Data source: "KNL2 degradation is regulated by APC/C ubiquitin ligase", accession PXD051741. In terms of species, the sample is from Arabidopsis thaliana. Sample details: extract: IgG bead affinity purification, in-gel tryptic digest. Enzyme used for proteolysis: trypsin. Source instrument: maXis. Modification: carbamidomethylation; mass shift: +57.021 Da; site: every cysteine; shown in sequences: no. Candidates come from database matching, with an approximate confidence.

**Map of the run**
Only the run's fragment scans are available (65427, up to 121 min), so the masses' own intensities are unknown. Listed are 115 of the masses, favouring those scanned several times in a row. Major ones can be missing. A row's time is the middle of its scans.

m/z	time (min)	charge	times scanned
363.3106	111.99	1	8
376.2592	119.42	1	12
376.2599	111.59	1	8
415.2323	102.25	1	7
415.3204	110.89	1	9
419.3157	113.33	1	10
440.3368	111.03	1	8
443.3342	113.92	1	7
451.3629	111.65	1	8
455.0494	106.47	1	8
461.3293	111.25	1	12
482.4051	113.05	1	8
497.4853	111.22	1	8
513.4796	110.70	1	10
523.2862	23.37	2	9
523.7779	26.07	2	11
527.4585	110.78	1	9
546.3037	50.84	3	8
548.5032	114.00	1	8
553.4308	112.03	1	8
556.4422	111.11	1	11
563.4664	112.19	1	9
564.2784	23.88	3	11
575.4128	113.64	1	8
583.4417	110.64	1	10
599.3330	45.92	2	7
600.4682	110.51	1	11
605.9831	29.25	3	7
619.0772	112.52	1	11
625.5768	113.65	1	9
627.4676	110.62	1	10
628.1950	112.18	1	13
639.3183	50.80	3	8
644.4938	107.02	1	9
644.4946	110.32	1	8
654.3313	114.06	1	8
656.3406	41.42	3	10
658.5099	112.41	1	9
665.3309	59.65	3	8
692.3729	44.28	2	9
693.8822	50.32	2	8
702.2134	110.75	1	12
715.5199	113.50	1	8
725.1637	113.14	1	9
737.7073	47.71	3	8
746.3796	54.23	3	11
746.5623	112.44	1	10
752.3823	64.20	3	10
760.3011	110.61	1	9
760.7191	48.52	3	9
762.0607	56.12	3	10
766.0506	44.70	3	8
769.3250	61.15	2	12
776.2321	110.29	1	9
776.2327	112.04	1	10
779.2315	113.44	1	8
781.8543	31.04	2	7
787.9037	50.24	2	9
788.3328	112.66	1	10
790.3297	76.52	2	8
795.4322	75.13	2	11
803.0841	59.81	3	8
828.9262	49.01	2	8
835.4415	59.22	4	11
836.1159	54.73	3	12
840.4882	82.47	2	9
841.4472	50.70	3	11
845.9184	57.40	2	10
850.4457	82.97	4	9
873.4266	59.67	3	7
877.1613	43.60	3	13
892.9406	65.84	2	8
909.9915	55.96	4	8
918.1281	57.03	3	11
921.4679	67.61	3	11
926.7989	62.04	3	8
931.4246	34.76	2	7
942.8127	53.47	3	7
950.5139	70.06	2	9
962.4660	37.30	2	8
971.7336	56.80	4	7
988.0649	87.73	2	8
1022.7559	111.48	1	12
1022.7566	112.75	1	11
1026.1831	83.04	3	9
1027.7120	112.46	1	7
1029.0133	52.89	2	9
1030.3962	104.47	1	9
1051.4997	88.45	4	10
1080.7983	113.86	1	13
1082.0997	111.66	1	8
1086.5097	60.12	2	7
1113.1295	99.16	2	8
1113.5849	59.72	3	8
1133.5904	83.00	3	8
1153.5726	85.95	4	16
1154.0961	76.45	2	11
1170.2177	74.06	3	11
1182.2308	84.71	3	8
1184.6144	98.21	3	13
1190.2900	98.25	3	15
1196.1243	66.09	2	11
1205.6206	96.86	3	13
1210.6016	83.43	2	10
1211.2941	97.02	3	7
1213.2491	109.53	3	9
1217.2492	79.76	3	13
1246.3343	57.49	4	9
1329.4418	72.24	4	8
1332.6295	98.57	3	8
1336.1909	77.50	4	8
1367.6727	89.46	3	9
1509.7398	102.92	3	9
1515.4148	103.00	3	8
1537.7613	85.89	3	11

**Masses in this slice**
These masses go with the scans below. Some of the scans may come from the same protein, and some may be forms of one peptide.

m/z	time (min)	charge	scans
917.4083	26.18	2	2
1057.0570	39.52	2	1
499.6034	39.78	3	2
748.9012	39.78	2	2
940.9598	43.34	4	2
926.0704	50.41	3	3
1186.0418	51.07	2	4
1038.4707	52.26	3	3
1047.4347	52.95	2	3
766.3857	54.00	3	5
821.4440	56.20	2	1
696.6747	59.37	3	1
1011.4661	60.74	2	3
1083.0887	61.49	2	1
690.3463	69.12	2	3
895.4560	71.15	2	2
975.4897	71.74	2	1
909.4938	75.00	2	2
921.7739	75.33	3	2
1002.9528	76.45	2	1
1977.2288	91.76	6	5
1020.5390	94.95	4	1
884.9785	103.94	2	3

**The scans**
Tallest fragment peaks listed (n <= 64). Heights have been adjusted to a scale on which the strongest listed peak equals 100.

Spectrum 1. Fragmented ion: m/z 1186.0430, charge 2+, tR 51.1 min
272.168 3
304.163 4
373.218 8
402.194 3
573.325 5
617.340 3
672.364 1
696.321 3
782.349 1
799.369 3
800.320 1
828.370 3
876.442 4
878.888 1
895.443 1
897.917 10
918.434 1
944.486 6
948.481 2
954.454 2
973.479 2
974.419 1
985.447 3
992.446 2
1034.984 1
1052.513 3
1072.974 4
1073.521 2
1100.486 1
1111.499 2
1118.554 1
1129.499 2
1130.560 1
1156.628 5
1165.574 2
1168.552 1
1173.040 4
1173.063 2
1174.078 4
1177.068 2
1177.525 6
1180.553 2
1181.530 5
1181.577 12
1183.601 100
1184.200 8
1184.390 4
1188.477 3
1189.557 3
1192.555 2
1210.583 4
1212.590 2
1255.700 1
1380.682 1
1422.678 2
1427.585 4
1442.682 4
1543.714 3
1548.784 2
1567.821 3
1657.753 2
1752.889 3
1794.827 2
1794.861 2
Call: QVSSPDVDYSYGEPTEMLTPR (90%)
Ion assignments:
272.168	y2
373.218	y3
402.194	b4
617.340	y5
696.321	b7-NH3
828.370	b8
944.486	y8
974.419	b9-NH3
985.447	y17^2+
1073.521	y9
1130.560	y10
1177.525	parent-NH3^2+
1427.585	b13
1543.714	y13

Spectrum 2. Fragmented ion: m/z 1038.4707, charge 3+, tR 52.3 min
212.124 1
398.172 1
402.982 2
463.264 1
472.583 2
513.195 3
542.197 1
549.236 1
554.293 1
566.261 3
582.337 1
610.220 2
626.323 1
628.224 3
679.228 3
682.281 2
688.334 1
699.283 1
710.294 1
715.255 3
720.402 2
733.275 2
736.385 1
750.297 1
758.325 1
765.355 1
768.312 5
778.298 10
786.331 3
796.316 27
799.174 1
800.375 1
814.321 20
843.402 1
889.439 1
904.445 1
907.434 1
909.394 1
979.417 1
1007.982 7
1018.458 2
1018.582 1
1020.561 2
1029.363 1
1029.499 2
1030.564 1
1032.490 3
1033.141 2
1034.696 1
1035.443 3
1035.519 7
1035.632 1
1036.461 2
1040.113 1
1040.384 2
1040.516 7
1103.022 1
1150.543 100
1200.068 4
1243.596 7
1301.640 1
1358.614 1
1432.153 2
Call: SYFDDSVPSTPAYSTSDFGGKPFASETPR (90%)
Ion assignments:
398.172	b3
513.195	b4
610.220	b5-H2O
628.224	b5
715.255	b6
786.331	a7
796.316	b7-H2O
814.321	b7
904.445	y8
1007.982	y19^2+
1150.543	y22^2+
1200.068	y23^2+
1243.596	y24^2+
1358.614	y26^2+
1432.153	y27^2+

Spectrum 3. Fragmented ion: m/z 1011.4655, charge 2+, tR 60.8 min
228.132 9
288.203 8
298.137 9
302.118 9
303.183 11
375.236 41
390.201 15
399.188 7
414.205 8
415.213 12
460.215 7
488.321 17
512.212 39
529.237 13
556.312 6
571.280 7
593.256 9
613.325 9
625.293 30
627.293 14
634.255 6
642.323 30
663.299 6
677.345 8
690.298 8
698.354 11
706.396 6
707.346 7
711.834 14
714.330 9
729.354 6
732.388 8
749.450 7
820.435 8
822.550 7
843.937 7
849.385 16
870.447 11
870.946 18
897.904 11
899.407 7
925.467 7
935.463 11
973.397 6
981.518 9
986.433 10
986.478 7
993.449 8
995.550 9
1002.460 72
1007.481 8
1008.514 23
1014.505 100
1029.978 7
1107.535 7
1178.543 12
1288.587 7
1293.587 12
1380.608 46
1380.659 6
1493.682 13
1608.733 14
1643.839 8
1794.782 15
Call: QVWDLSDQDNDSMLSLR (99%)
Ion assignments:
228.132	b2
288.203	y2
375.236	y3
488.321	y4
512.212	b4-NH3
529.237	b4
625.293	b5-NH3
642.323	b5
706.396	y6
729.354	b6
897.904	y15^2+
935.463	y8
1002.460	parent-H2O^2+
1178.543	y10
1293.587	y11
1380.608	y12
1493.682	y13
1608.733	y14
1794.782	y15

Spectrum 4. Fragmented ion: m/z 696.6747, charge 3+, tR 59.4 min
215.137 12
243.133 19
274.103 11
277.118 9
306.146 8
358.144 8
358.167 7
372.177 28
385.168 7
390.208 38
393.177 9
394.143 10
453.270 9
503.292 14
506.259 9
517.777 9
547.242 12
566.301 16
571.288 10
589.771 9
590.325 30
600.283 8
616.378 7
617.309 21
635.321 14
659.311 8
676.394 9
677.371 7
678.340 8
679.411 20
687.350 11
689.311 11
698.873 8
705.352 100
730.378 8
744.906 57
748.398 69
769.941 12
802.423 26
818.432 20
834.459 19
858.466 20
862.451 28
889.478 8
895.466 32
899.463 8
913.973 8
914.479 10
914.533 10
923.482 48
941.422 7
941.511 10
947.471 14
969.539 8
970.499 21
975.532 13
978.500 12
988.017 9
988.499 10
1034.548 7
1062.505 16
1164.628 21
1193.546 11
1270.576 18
Call: EHAPSIIFMDEIDSIGSAR (99%)
Ion assignments:
390.208	y4
394.143	int FMD
503.292	y5
590.325	y6
617.309	b6-H2O
635.321	b6
705.352	y7
748.398	b7
818.432	y8
895.466	b8
947.471	y9
1062.505	y10
1193.546	y11
1270.576	b11

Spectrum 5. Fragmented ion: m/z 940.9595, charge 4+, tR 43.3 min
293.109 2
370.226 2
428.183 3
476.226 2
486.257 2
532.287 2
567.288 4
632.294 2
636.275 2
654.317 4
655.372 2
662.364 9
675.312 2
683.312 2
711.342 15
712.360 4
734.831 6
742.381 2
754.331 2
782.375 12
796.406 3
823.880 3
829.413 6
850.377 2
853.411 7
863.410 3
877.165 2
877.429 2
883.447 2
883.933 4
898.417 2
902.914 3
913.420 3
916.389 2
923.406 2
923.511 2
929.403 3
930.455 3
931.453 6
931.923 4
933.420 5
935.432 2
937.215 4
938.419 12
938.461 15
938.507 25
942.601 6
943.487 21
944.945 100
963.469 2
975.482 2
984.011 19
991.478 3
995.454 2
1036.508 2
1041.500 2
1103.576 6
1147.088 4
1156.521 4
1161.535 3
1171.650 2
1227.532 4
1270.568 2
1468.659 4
Call: SKDNLYEQKPEEPVPVIPAASPTNDTSAAGSSFASR (90%)
Ion assignments:
428.183	b4-NH3
567.288	y5
654.317	y6
711.342	y7
712.360	b19^3+
734.831	y15^2+
782.375	y8
829.413	b14^2+
850.377	b7
853.411	y9
923.406	y10-NH3
975.482	b17-NH3^2+
984.011	b17^2+
1036.508	b30^3+
1041.500	y11
1103.576	b20^2+
1147.088	b21^2+
1156.521	y12
1270.568	y13
1468.659	y15

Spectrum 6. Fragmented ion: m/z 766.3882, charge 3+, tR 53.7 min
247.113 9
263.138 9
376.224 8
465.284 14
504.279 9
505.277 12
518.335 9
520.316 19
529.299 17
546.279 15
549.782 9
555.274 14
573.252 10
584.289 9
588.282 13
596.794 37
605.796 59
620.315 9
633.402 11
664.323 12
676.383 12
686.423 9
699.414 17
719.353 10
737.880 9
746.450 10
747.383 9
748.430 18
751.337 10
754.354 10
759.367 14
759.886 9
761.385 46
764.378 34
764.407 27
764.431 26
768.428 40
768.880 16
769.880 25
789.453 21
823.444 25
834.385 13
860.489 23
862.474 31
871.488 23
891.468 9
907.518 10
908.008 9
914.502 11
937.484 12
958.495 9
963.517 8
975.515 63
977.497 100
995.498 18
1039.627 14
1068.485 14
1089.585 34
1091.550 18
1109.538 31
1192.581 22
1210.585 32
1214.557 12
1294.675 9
Call: unidentified

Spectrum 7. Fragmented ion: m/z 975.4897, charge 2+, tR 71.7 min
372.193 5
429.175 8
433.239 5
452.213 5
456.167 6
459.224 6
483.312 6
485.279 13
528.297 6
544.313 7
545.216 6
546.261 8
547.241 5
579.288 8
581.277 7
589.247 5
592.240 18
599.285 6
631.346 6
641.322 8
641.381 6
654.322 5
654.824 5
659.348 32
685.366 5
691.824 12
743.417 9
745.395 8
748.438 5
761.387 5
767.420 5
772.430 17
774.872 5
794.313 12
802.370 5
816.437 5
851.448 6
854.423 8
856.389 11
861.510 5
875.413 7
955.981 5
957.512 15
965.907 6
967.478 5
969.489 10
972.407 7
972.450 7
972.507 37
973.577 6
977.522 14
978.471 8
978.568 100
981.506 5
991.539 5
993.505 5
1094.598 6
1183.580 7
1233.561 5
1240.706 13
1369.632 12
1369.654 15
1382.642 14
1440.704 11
Call: LEGPIAWDVLYNFEQR (90%)
Ion assignments:
579.288	y4
767.420	b7
854.423	y14^2+
856.389	y6
969.489	y7
981.506	b9
1094.598	b10
1183.580	y9
1369.654	y10
1440.704	y11

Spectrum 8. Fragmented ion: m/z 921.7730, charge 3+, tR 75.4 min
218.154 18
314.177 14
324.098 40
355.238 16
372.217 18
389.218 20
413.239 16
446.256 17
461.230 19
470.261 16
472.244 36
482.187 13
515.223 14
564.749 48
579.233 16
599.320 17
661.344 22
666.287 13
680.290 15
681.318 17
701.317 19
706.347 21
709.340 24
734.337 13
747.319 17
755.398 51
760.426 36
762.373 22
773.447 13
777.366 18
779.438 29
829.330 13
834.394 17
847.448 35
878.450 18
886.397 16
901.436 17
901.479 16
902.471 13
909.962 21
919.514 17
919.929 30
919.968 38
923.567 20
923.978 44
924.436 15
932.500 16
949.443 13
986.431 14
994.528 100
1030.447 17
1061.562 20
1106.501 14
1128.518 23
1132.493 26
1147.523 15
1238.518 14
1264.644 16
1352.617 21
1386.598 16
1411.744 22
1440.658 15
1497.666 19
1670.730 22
Call: ELAASGN[+0.9840]GFTSDSLFGDVFSVTSTQPK (70%)
Ion assignments:
314.177	b3
372.217	y3
472.244	b5
661.344	y6
701.317	b8
760.426	y7
847.448	y8
949.443	b10
994.528	y9
1238.518	b13
1670.730	b17

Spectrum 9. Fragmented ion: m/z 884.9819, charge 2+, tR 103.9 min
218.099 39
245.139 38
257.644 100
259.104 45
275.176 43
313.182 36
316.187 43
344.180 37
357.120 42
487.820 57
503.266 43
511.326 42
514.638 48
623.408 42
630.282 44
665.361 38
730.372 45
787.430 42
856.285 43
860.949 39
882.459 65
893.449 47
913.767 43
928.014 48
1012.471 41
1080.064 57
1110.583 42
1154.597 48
Call: not identified

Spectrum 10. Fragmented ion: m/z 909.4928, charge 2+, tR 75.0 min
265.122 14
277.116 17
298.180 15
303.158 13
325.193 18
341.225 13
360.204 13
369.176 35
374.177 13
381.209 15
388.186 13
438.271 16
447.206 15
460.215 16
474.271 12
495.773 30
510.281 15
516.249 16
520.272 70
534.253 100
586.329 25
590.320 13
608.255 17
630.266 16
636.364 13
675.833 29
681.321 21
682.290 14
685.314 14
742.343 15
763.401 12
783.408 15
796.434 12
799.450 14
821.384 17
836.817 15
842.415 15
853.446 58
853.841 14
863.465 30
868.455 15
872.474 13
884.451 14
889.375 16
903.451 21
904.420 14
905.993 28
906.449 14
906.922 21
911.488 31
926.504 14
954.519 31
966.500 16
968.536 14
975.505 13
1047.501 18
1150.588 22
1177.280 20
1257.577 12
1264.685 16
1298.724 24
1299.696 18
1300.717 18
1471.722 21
Call: no peptide assigned

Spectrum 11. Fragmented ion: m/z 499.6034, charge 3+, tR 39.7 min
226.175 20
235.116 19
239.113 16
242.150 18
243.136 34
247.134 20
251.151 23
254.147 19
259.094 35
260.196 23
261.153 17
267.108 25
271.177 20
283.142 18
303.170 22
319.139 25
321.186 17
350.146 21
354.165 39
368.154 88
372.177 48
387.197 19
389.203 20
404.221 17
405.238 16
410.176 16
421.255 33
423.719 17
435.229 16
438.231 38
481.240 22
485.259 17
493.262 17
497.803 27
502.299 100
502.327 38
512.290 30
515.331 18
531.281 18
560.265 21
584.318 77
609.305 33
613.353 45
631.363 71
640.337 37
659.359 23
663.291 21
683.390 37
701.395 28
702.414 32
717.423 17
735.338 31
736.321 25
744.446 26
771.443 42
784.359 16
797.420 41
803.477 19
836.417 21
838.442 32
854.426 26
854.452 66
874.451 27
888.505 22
Call: TEHIQSGLEELIK (99%)
Ion assignments:
260.196	y2
350.146	b3-H2O
354.165	int LEE-H2O
368.154	b3
372.177	int LEE
481.240	b4
485.259	int LEEL
502.327	y4
609.305	b5
613.353	y5-H2O
631.363	y5
735.338	b7-H2O
736.321	b7-NH3
744.446	y6
888.505	y8

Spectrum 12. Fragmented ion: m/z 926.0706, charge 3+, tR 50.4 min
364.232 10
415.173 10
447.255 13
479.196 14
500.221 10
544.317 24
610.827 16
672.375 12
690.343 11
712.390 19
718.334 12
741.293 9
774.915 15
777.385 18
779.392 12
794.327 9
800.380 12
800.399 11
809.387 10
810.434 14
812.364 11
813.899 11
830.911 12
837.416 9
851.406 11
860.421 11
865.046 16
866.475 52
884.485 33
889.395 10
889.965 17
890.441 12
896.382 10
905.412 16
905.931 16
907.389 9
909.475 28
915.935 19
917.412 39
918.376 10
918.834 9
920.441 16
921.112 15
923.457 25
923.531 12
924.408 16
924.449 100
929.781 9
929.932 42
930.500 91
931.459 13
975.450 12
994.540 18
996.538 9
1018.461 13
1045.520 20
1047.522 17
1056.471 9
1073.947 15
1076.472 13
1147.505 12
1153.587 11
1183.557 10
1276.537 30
Call: SPFM[+15.9949]FDSVPSTPAAHDDFSNNSFSR (60%)
Ion assignments:
479.196	b4
741.293	b6
1018.461	y19^2+

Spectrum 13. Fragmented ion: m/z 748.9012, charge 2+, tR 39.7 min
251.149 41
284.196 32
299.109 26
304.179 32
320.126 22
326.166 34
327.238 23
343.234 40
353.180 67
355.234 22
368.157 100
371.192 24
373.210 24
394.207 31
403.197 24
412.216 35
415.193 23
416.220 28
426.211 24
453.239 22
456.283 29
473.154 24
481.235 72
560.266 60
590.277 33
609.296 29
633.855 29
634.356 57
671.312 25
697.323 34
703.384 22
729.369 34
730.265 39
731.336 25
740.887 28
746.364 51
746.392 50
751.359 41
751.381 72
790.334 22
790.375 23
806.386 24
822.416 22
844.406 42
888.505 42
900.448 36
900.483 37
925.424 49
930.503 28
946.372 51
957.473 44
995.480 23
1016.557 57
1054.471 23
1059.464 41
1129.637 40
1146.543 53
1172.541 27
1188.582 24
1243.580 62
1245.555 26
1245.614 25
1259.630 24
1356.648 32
The same neutral mass as scan 11, in a different charge state and at about the same time. Recurring here: that scan's b3, b4, b5 and y8.
Call: TEHIQSGLEELIK (90%)
Ion assignments:
368.157	b3
481.235	b4
609.296	b5
633.855	y11^2+
888.505	y8
995.480	b9
1016.557	y9
1129.637	y10

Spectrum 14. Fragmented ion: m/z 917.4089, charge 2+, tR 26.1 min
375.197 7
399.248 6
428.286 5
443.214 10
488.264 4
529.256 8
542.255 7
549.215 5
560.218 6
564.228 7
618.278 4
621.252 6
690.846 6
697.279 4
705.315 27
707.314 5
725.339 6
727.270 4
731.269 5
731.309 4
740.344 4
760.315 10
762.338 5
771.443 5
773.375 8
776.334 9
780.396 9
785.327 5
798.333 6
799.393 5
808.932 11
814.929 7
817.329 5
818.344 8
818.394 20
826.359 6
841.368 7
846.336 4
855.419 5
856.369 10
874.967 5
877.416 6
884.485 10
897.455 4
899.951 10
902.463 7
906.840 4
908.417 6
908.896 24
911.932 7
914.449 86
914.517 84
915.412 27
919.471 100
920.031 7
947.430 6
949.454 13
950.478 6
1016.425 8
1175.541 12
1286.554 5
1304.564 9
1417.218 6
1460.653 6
Call: VVDESEGGNEISNEEAR (99%)
Ion assignments:
375.197	y3
443.214	b4
618.278	y5
705.315	y6
818.344	y15^2+
818.394	y7
908.417	parent-H2O^2+
908.896	parent-NH3^2+
947.430	y8
1016.425	b10
1175.541	y11
1286.554	y12-H2O
1304.564	y12

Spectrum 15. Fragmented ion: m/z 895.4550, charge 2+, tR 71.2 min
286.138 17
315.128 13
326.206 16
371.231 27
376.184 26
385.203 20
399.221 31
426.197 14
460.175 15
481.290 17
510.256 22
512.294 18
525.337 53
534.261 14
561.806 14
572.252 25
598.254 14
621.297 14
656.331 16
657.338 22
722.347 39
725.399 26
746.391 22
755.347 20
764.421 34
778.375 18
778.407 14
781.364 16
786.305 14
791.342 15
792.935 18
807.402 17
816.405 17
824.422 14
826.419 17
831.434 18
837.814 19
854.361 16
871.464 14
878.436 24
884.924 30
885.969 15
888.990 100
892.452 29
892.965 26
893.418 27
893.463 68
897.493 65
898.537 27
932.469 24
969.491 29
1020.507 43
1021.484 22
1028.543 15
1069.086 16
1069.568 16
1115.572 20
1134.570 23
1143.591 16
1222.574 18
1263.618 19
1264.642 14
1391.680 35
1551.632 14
Call: IDGIQELEAVTSEMVR (99%)
Ion assignments:
286.138	b3
399.221	b4
510.256	b5-NH3
534.261	y4
621.297	y5
656.331	b6
722.347	y6
892.452	y8
969.491	b9
1021.484	y9
1134.570	y10
1263.618	y11
1391.680	y12

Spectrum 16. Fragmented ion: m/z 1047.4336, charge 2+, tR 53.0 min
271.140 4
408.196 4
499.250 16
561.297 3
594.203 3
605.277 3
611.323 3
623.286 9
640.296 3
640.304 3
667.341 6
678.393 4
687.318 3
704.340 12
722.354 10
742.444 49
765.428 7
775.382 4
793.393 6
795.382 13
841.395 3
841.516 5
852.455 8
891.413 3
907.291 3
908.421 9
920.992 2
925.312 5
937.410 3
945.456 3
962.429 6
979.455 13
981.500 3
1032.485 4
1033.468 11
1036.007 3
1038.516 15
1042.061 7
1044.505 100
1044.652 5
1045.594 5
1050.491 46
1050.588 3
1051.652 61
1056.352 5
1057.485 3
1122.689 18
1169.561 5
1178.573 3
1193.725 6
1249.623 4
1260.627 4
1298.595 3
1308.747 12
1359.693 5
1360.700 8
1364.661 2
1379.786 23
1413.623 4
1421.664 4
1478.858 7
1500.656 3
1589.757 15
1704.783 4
Call: DSEDFSDEMGESSGAYIVR (90%)
Ion assignments:
594.203	b5
678.393	y6
765.428	y7
852.455	y8
907.291	b8-H2O
925.312	b8
937.410	y17-H2O^2+
981.500	y9
1038.516	y10
1056.352	b9
1169.561	y11
1298.595	y12
1413.623	y13
1500.656	y14

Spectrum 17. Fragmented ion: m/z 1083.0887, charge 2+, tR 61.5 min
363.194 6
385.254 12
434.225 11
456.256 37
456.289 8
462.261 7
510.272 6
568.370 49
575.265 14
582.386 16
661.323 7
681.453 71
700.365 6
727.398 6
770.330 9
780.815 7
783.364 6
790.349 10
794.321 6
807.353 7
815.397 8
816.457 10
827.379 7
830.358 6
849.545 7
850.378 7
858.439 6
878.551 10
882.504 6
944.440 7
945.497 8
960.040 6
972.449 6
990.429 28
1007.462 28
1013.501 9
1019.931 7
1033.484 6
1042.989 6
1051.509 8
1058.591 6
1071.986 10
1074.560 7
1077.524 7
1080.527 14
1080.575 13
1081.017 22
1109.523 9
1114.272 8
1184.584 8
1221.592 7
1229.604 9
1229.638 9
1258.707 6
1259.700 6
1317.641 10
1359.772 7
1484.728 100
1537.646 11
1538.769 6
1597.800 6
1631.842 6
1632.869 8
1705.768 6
Call: LVIELLPASPVEDNQLASEK (90%)
Ion assignments:
363.194	y3
434.225	y4
568.370	b5
681.453	b6
849.545	b8
1033.484	y9
1074.560	parent-NH3^2+
1229.604	y11
1484.728	y14
1597.800	y15
Likely also present: EEYINSATSILESENLVVR, 2+, precursor 1083.56. Ions: b7 807.353, y7 816.457, y8 945.497, y9 1058.591, y11 1258.707

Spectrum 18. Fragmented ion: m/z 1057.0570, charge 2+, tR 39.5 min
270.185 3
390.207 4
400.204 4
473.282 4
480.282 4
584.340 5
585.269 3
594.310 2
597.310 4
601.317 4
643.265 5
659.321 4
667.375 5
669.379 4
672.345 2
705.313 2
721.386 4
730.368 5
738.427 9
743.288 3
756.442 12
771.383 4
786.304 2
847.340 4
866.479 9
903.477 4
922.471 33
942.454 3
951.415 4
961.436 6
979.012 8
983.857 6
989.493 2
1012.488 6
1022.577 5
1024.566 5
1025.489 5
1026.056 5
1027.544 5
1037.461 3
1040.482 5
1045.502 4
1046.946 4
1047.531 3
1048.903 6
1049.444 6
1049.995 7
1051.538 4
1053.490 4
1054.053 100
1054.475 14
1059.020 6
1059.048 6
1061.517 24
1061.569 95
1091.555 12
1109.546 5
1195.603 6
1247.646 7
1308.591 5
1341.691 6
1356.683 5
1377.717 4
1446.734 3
Call: GVLPATQAQGVTSM[+15.9949]PSVAAGVR (90%)
Ion assignments:
270.185	b3
473.282	y5
667.375	b7
721.386	b8-NH3
738.427	b8
756.442	y8
866.479	b9
903.477	y9
922.471	y19^2+
979.012	y20^2+
1022.577	b11
1091.555	y11
1247.646	y13
1446.734	y15

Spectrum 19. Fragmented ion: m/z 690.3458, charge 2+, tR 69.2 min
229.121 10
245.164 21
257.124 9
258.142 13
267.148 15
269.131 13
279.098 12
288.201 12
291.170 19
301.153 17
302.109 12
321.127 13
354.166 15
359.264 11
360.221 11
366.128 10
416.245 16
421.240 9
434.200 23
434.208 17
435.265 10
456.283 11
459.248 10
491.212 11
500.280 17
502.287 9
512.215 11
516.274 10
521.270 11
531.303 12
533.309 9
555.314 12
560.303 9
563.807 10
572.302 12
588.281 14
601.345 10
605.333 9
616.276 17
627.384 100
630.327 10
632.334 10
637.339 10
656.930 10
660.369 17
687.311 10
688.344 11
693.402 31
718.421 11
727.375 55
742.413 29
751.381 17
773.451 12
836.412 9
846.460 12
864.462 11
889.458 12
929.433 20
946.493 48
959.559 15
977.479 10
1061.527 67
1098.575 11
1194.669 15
Call: [+42.0106]-LYDGFDPILER (85%)
Ion assignments:
291.170	a2
301.153	b2-H2O
434.200	b3
491.212	b4
627.384	y5
742.413	y6
946.493	y8
1061.527	y9

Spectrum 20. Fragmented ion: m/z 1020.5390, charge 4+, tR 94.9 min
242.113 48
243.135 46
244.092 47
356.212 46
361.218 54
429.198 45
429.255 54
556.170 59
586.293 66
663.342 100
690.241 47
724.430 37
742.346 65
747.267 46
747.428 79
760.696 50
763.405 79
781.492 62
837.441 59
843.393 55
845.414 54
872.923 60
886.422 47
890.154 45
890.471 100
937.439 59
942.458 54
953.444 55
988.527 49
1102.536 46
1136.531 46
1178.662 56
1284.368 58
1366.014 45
Call: no confident match

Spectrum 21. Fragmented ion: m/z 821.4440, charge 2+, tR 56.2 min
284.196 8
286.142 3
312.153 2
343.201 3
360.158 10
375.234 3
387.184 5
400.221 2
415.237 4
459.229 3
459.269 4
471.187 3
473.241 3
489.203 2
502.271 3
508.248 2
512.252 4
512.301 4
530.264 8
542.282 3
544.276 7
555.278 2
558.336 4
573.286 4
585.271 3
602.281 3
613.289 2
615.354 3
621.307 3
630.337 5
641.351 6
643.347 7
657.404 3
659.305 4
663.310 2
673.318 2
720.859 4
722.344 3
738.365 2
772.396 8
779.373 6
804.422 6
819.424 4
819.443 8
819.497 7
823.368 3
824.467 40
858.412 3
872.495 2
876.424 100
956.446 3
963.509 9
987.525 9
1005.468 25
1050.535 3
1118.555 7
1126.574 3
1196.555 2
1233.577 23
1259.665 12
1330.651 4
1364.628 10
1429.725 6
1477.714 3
Call: IVVDDIDNTVVNLGR (90%)
Ion assignments:
459.269	y4
542.282	b5
558.336	y5
657.404	y6
872.495	y8
987.525	y9
1330.651	y12
1429.725	y13

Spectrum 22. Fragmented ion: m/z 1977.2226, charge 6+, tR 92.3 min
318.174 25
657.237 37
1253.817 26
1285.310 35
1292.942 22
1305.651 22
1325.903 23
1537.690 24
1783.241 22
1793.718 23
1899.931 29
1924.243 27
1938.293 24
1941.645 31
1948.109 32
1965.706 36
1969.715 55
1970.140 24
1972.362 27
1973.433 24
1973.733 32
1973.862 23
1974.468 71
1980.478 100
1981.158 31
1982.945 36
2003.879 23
Call: not identified

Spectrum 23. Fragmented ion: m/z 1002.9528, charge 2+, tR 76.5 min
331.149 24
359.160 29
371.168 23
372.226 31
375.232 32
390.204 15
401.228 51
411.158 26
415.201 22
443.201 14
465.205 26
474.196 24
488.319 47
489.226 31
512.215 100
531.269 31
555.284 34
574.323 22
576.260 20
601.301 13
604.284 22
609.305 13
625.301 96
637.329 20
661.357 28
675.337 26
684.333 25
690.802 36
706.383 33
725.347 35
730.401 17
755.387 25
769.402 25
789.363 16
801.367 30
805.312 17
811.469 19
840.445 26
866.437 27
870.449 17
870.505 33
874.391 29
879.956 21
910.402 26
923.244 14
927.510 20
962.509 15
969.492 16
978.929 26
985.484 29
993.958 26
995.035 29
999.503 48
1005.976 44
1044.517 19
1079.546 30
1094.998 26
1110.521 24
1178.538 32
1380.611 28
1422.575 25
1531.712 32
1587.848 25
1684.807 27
Compared with scan 3, the neutral mass is about 17.03 Da lighter. The peaks in common include that scan's y3, y4, y6, y10 and y12. Moved by the same mass: that scan's b4 to 512.215, b5 to 625.301.
Call: [-17.0265]-QVWDLSDQDNDSMLSLR (90%)
Ion assignments:
375.232	y3
488.319	y4
512.215	b4
625.301	b5
690.802	y12^2+
706.383	y6
993.958	parent-H2O^2+
1178.538	y10
1380.611	y12

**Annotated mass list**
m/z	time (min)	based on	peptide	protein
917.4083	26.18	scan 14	VVDESEGGNEISNEEAR	Transmembrane protein (A0A5S9XZJ7)
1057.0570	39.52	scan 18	GVLPATQAQGVTSM[+15.9949]PSVAAGVR	Calcium-binding EF hand family protein (A0A654ECX6)
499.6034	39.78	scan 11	TEHIQSGLEELIK	Calcium-binding EF hand family protein (A0A654ECX6)
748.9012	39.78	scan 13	TEHIQSGLEELIK	Calcium-binding EF hand family protein (A0A654ECX6)
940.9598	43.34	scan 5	SKDNLYEQKPEEPVPVIPAASPTNDTSAAGSSFASR	AGD9
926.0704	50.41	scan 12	SPFM[+15.9949]FDSVPSTPAAHDDFSNNSFSR (uncertain)	Calcium-binding EF hand family protein (A0A654ECX6), if the peptide is right
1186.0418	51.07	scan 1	QVSSPDVDYSYGEPTEMLTPR	SPS1
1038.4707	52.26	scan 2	SYFDDSVPSTPAYSTSDFGGKPFASETPR	Calcium-binding EF hand family protein (A0A654ECX6)
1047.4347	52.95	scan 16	DSEDFSDEMGESSGAYIVR	SPS1
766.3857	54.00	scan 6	unassigned	-
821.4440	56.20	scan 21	IVVDDIDNTVVNLGR	Transmembrane protein (A0A5S9XZJ7)
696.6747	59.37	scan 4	EHAPSIIFMDEIDSIGSAR	hypothetical protein (A0A7G2FBV7) (or a close relative)
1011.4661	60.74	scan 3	QVWDLSDQDNDSMLSLR	Calcium-binding EF hand family protein (A0A654ECX6)
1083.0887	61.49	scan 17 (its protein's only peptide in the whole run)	LVIELLPASPVEDNQLASEK	UPL4 (rests on one peptide)
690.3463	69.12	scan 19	[+42.0106]-LYDGFDPILER	SPS1
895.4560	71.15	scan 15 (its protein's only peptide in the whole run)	IDGIQELEAVTSEMVR	PHYA (rests on one peptide)
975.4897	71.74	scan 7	LEGPIAWDVLYNFEQR	PLDALPHA2
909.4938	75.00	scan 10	unassigned	-
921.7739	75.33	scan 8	ELAASGN[+0.9840]GFTSDSLFGDVFSVTSTQPK (uncertain)	Calcium-binding EF hand family protein (A0A654ECX6), if the peptide is right
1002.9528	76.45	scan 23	[-17.0265]-QVWDLSDQDNDSMLSLR	Calcium-binding EF hand family protein (A0A654ECX6)
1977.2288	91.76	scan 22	unassigned	-
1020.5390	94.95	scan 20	unassigned	-
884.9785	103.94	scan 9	unassigned	-

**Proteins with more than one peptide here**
- Scans 1, 16 and 19: 3 peptides of Sucrose-phosphate synthase 1 (SPS1, Q94BT0). These scans cover residues 221-260 and 397-407 of its 1043 residues.
- Scans 2, 3, 11, 13, 18 and 23: 4 peptides of Calcium-binding EF hand family protein (AN1_LOCUS2300, A0A654ECX6). These scans cover residues 117-138, 464-480, 746-758 and 1071-1099 of its 1248 residues. Scans 8 and 12 may belong here too.
- Scans 14 and 21: 2 peptides of Transmembrane protein (C24_LOCUS20536, A0A5S9XZJ7). These scans cover residues 52-66 and 145-161 of its 532 residues.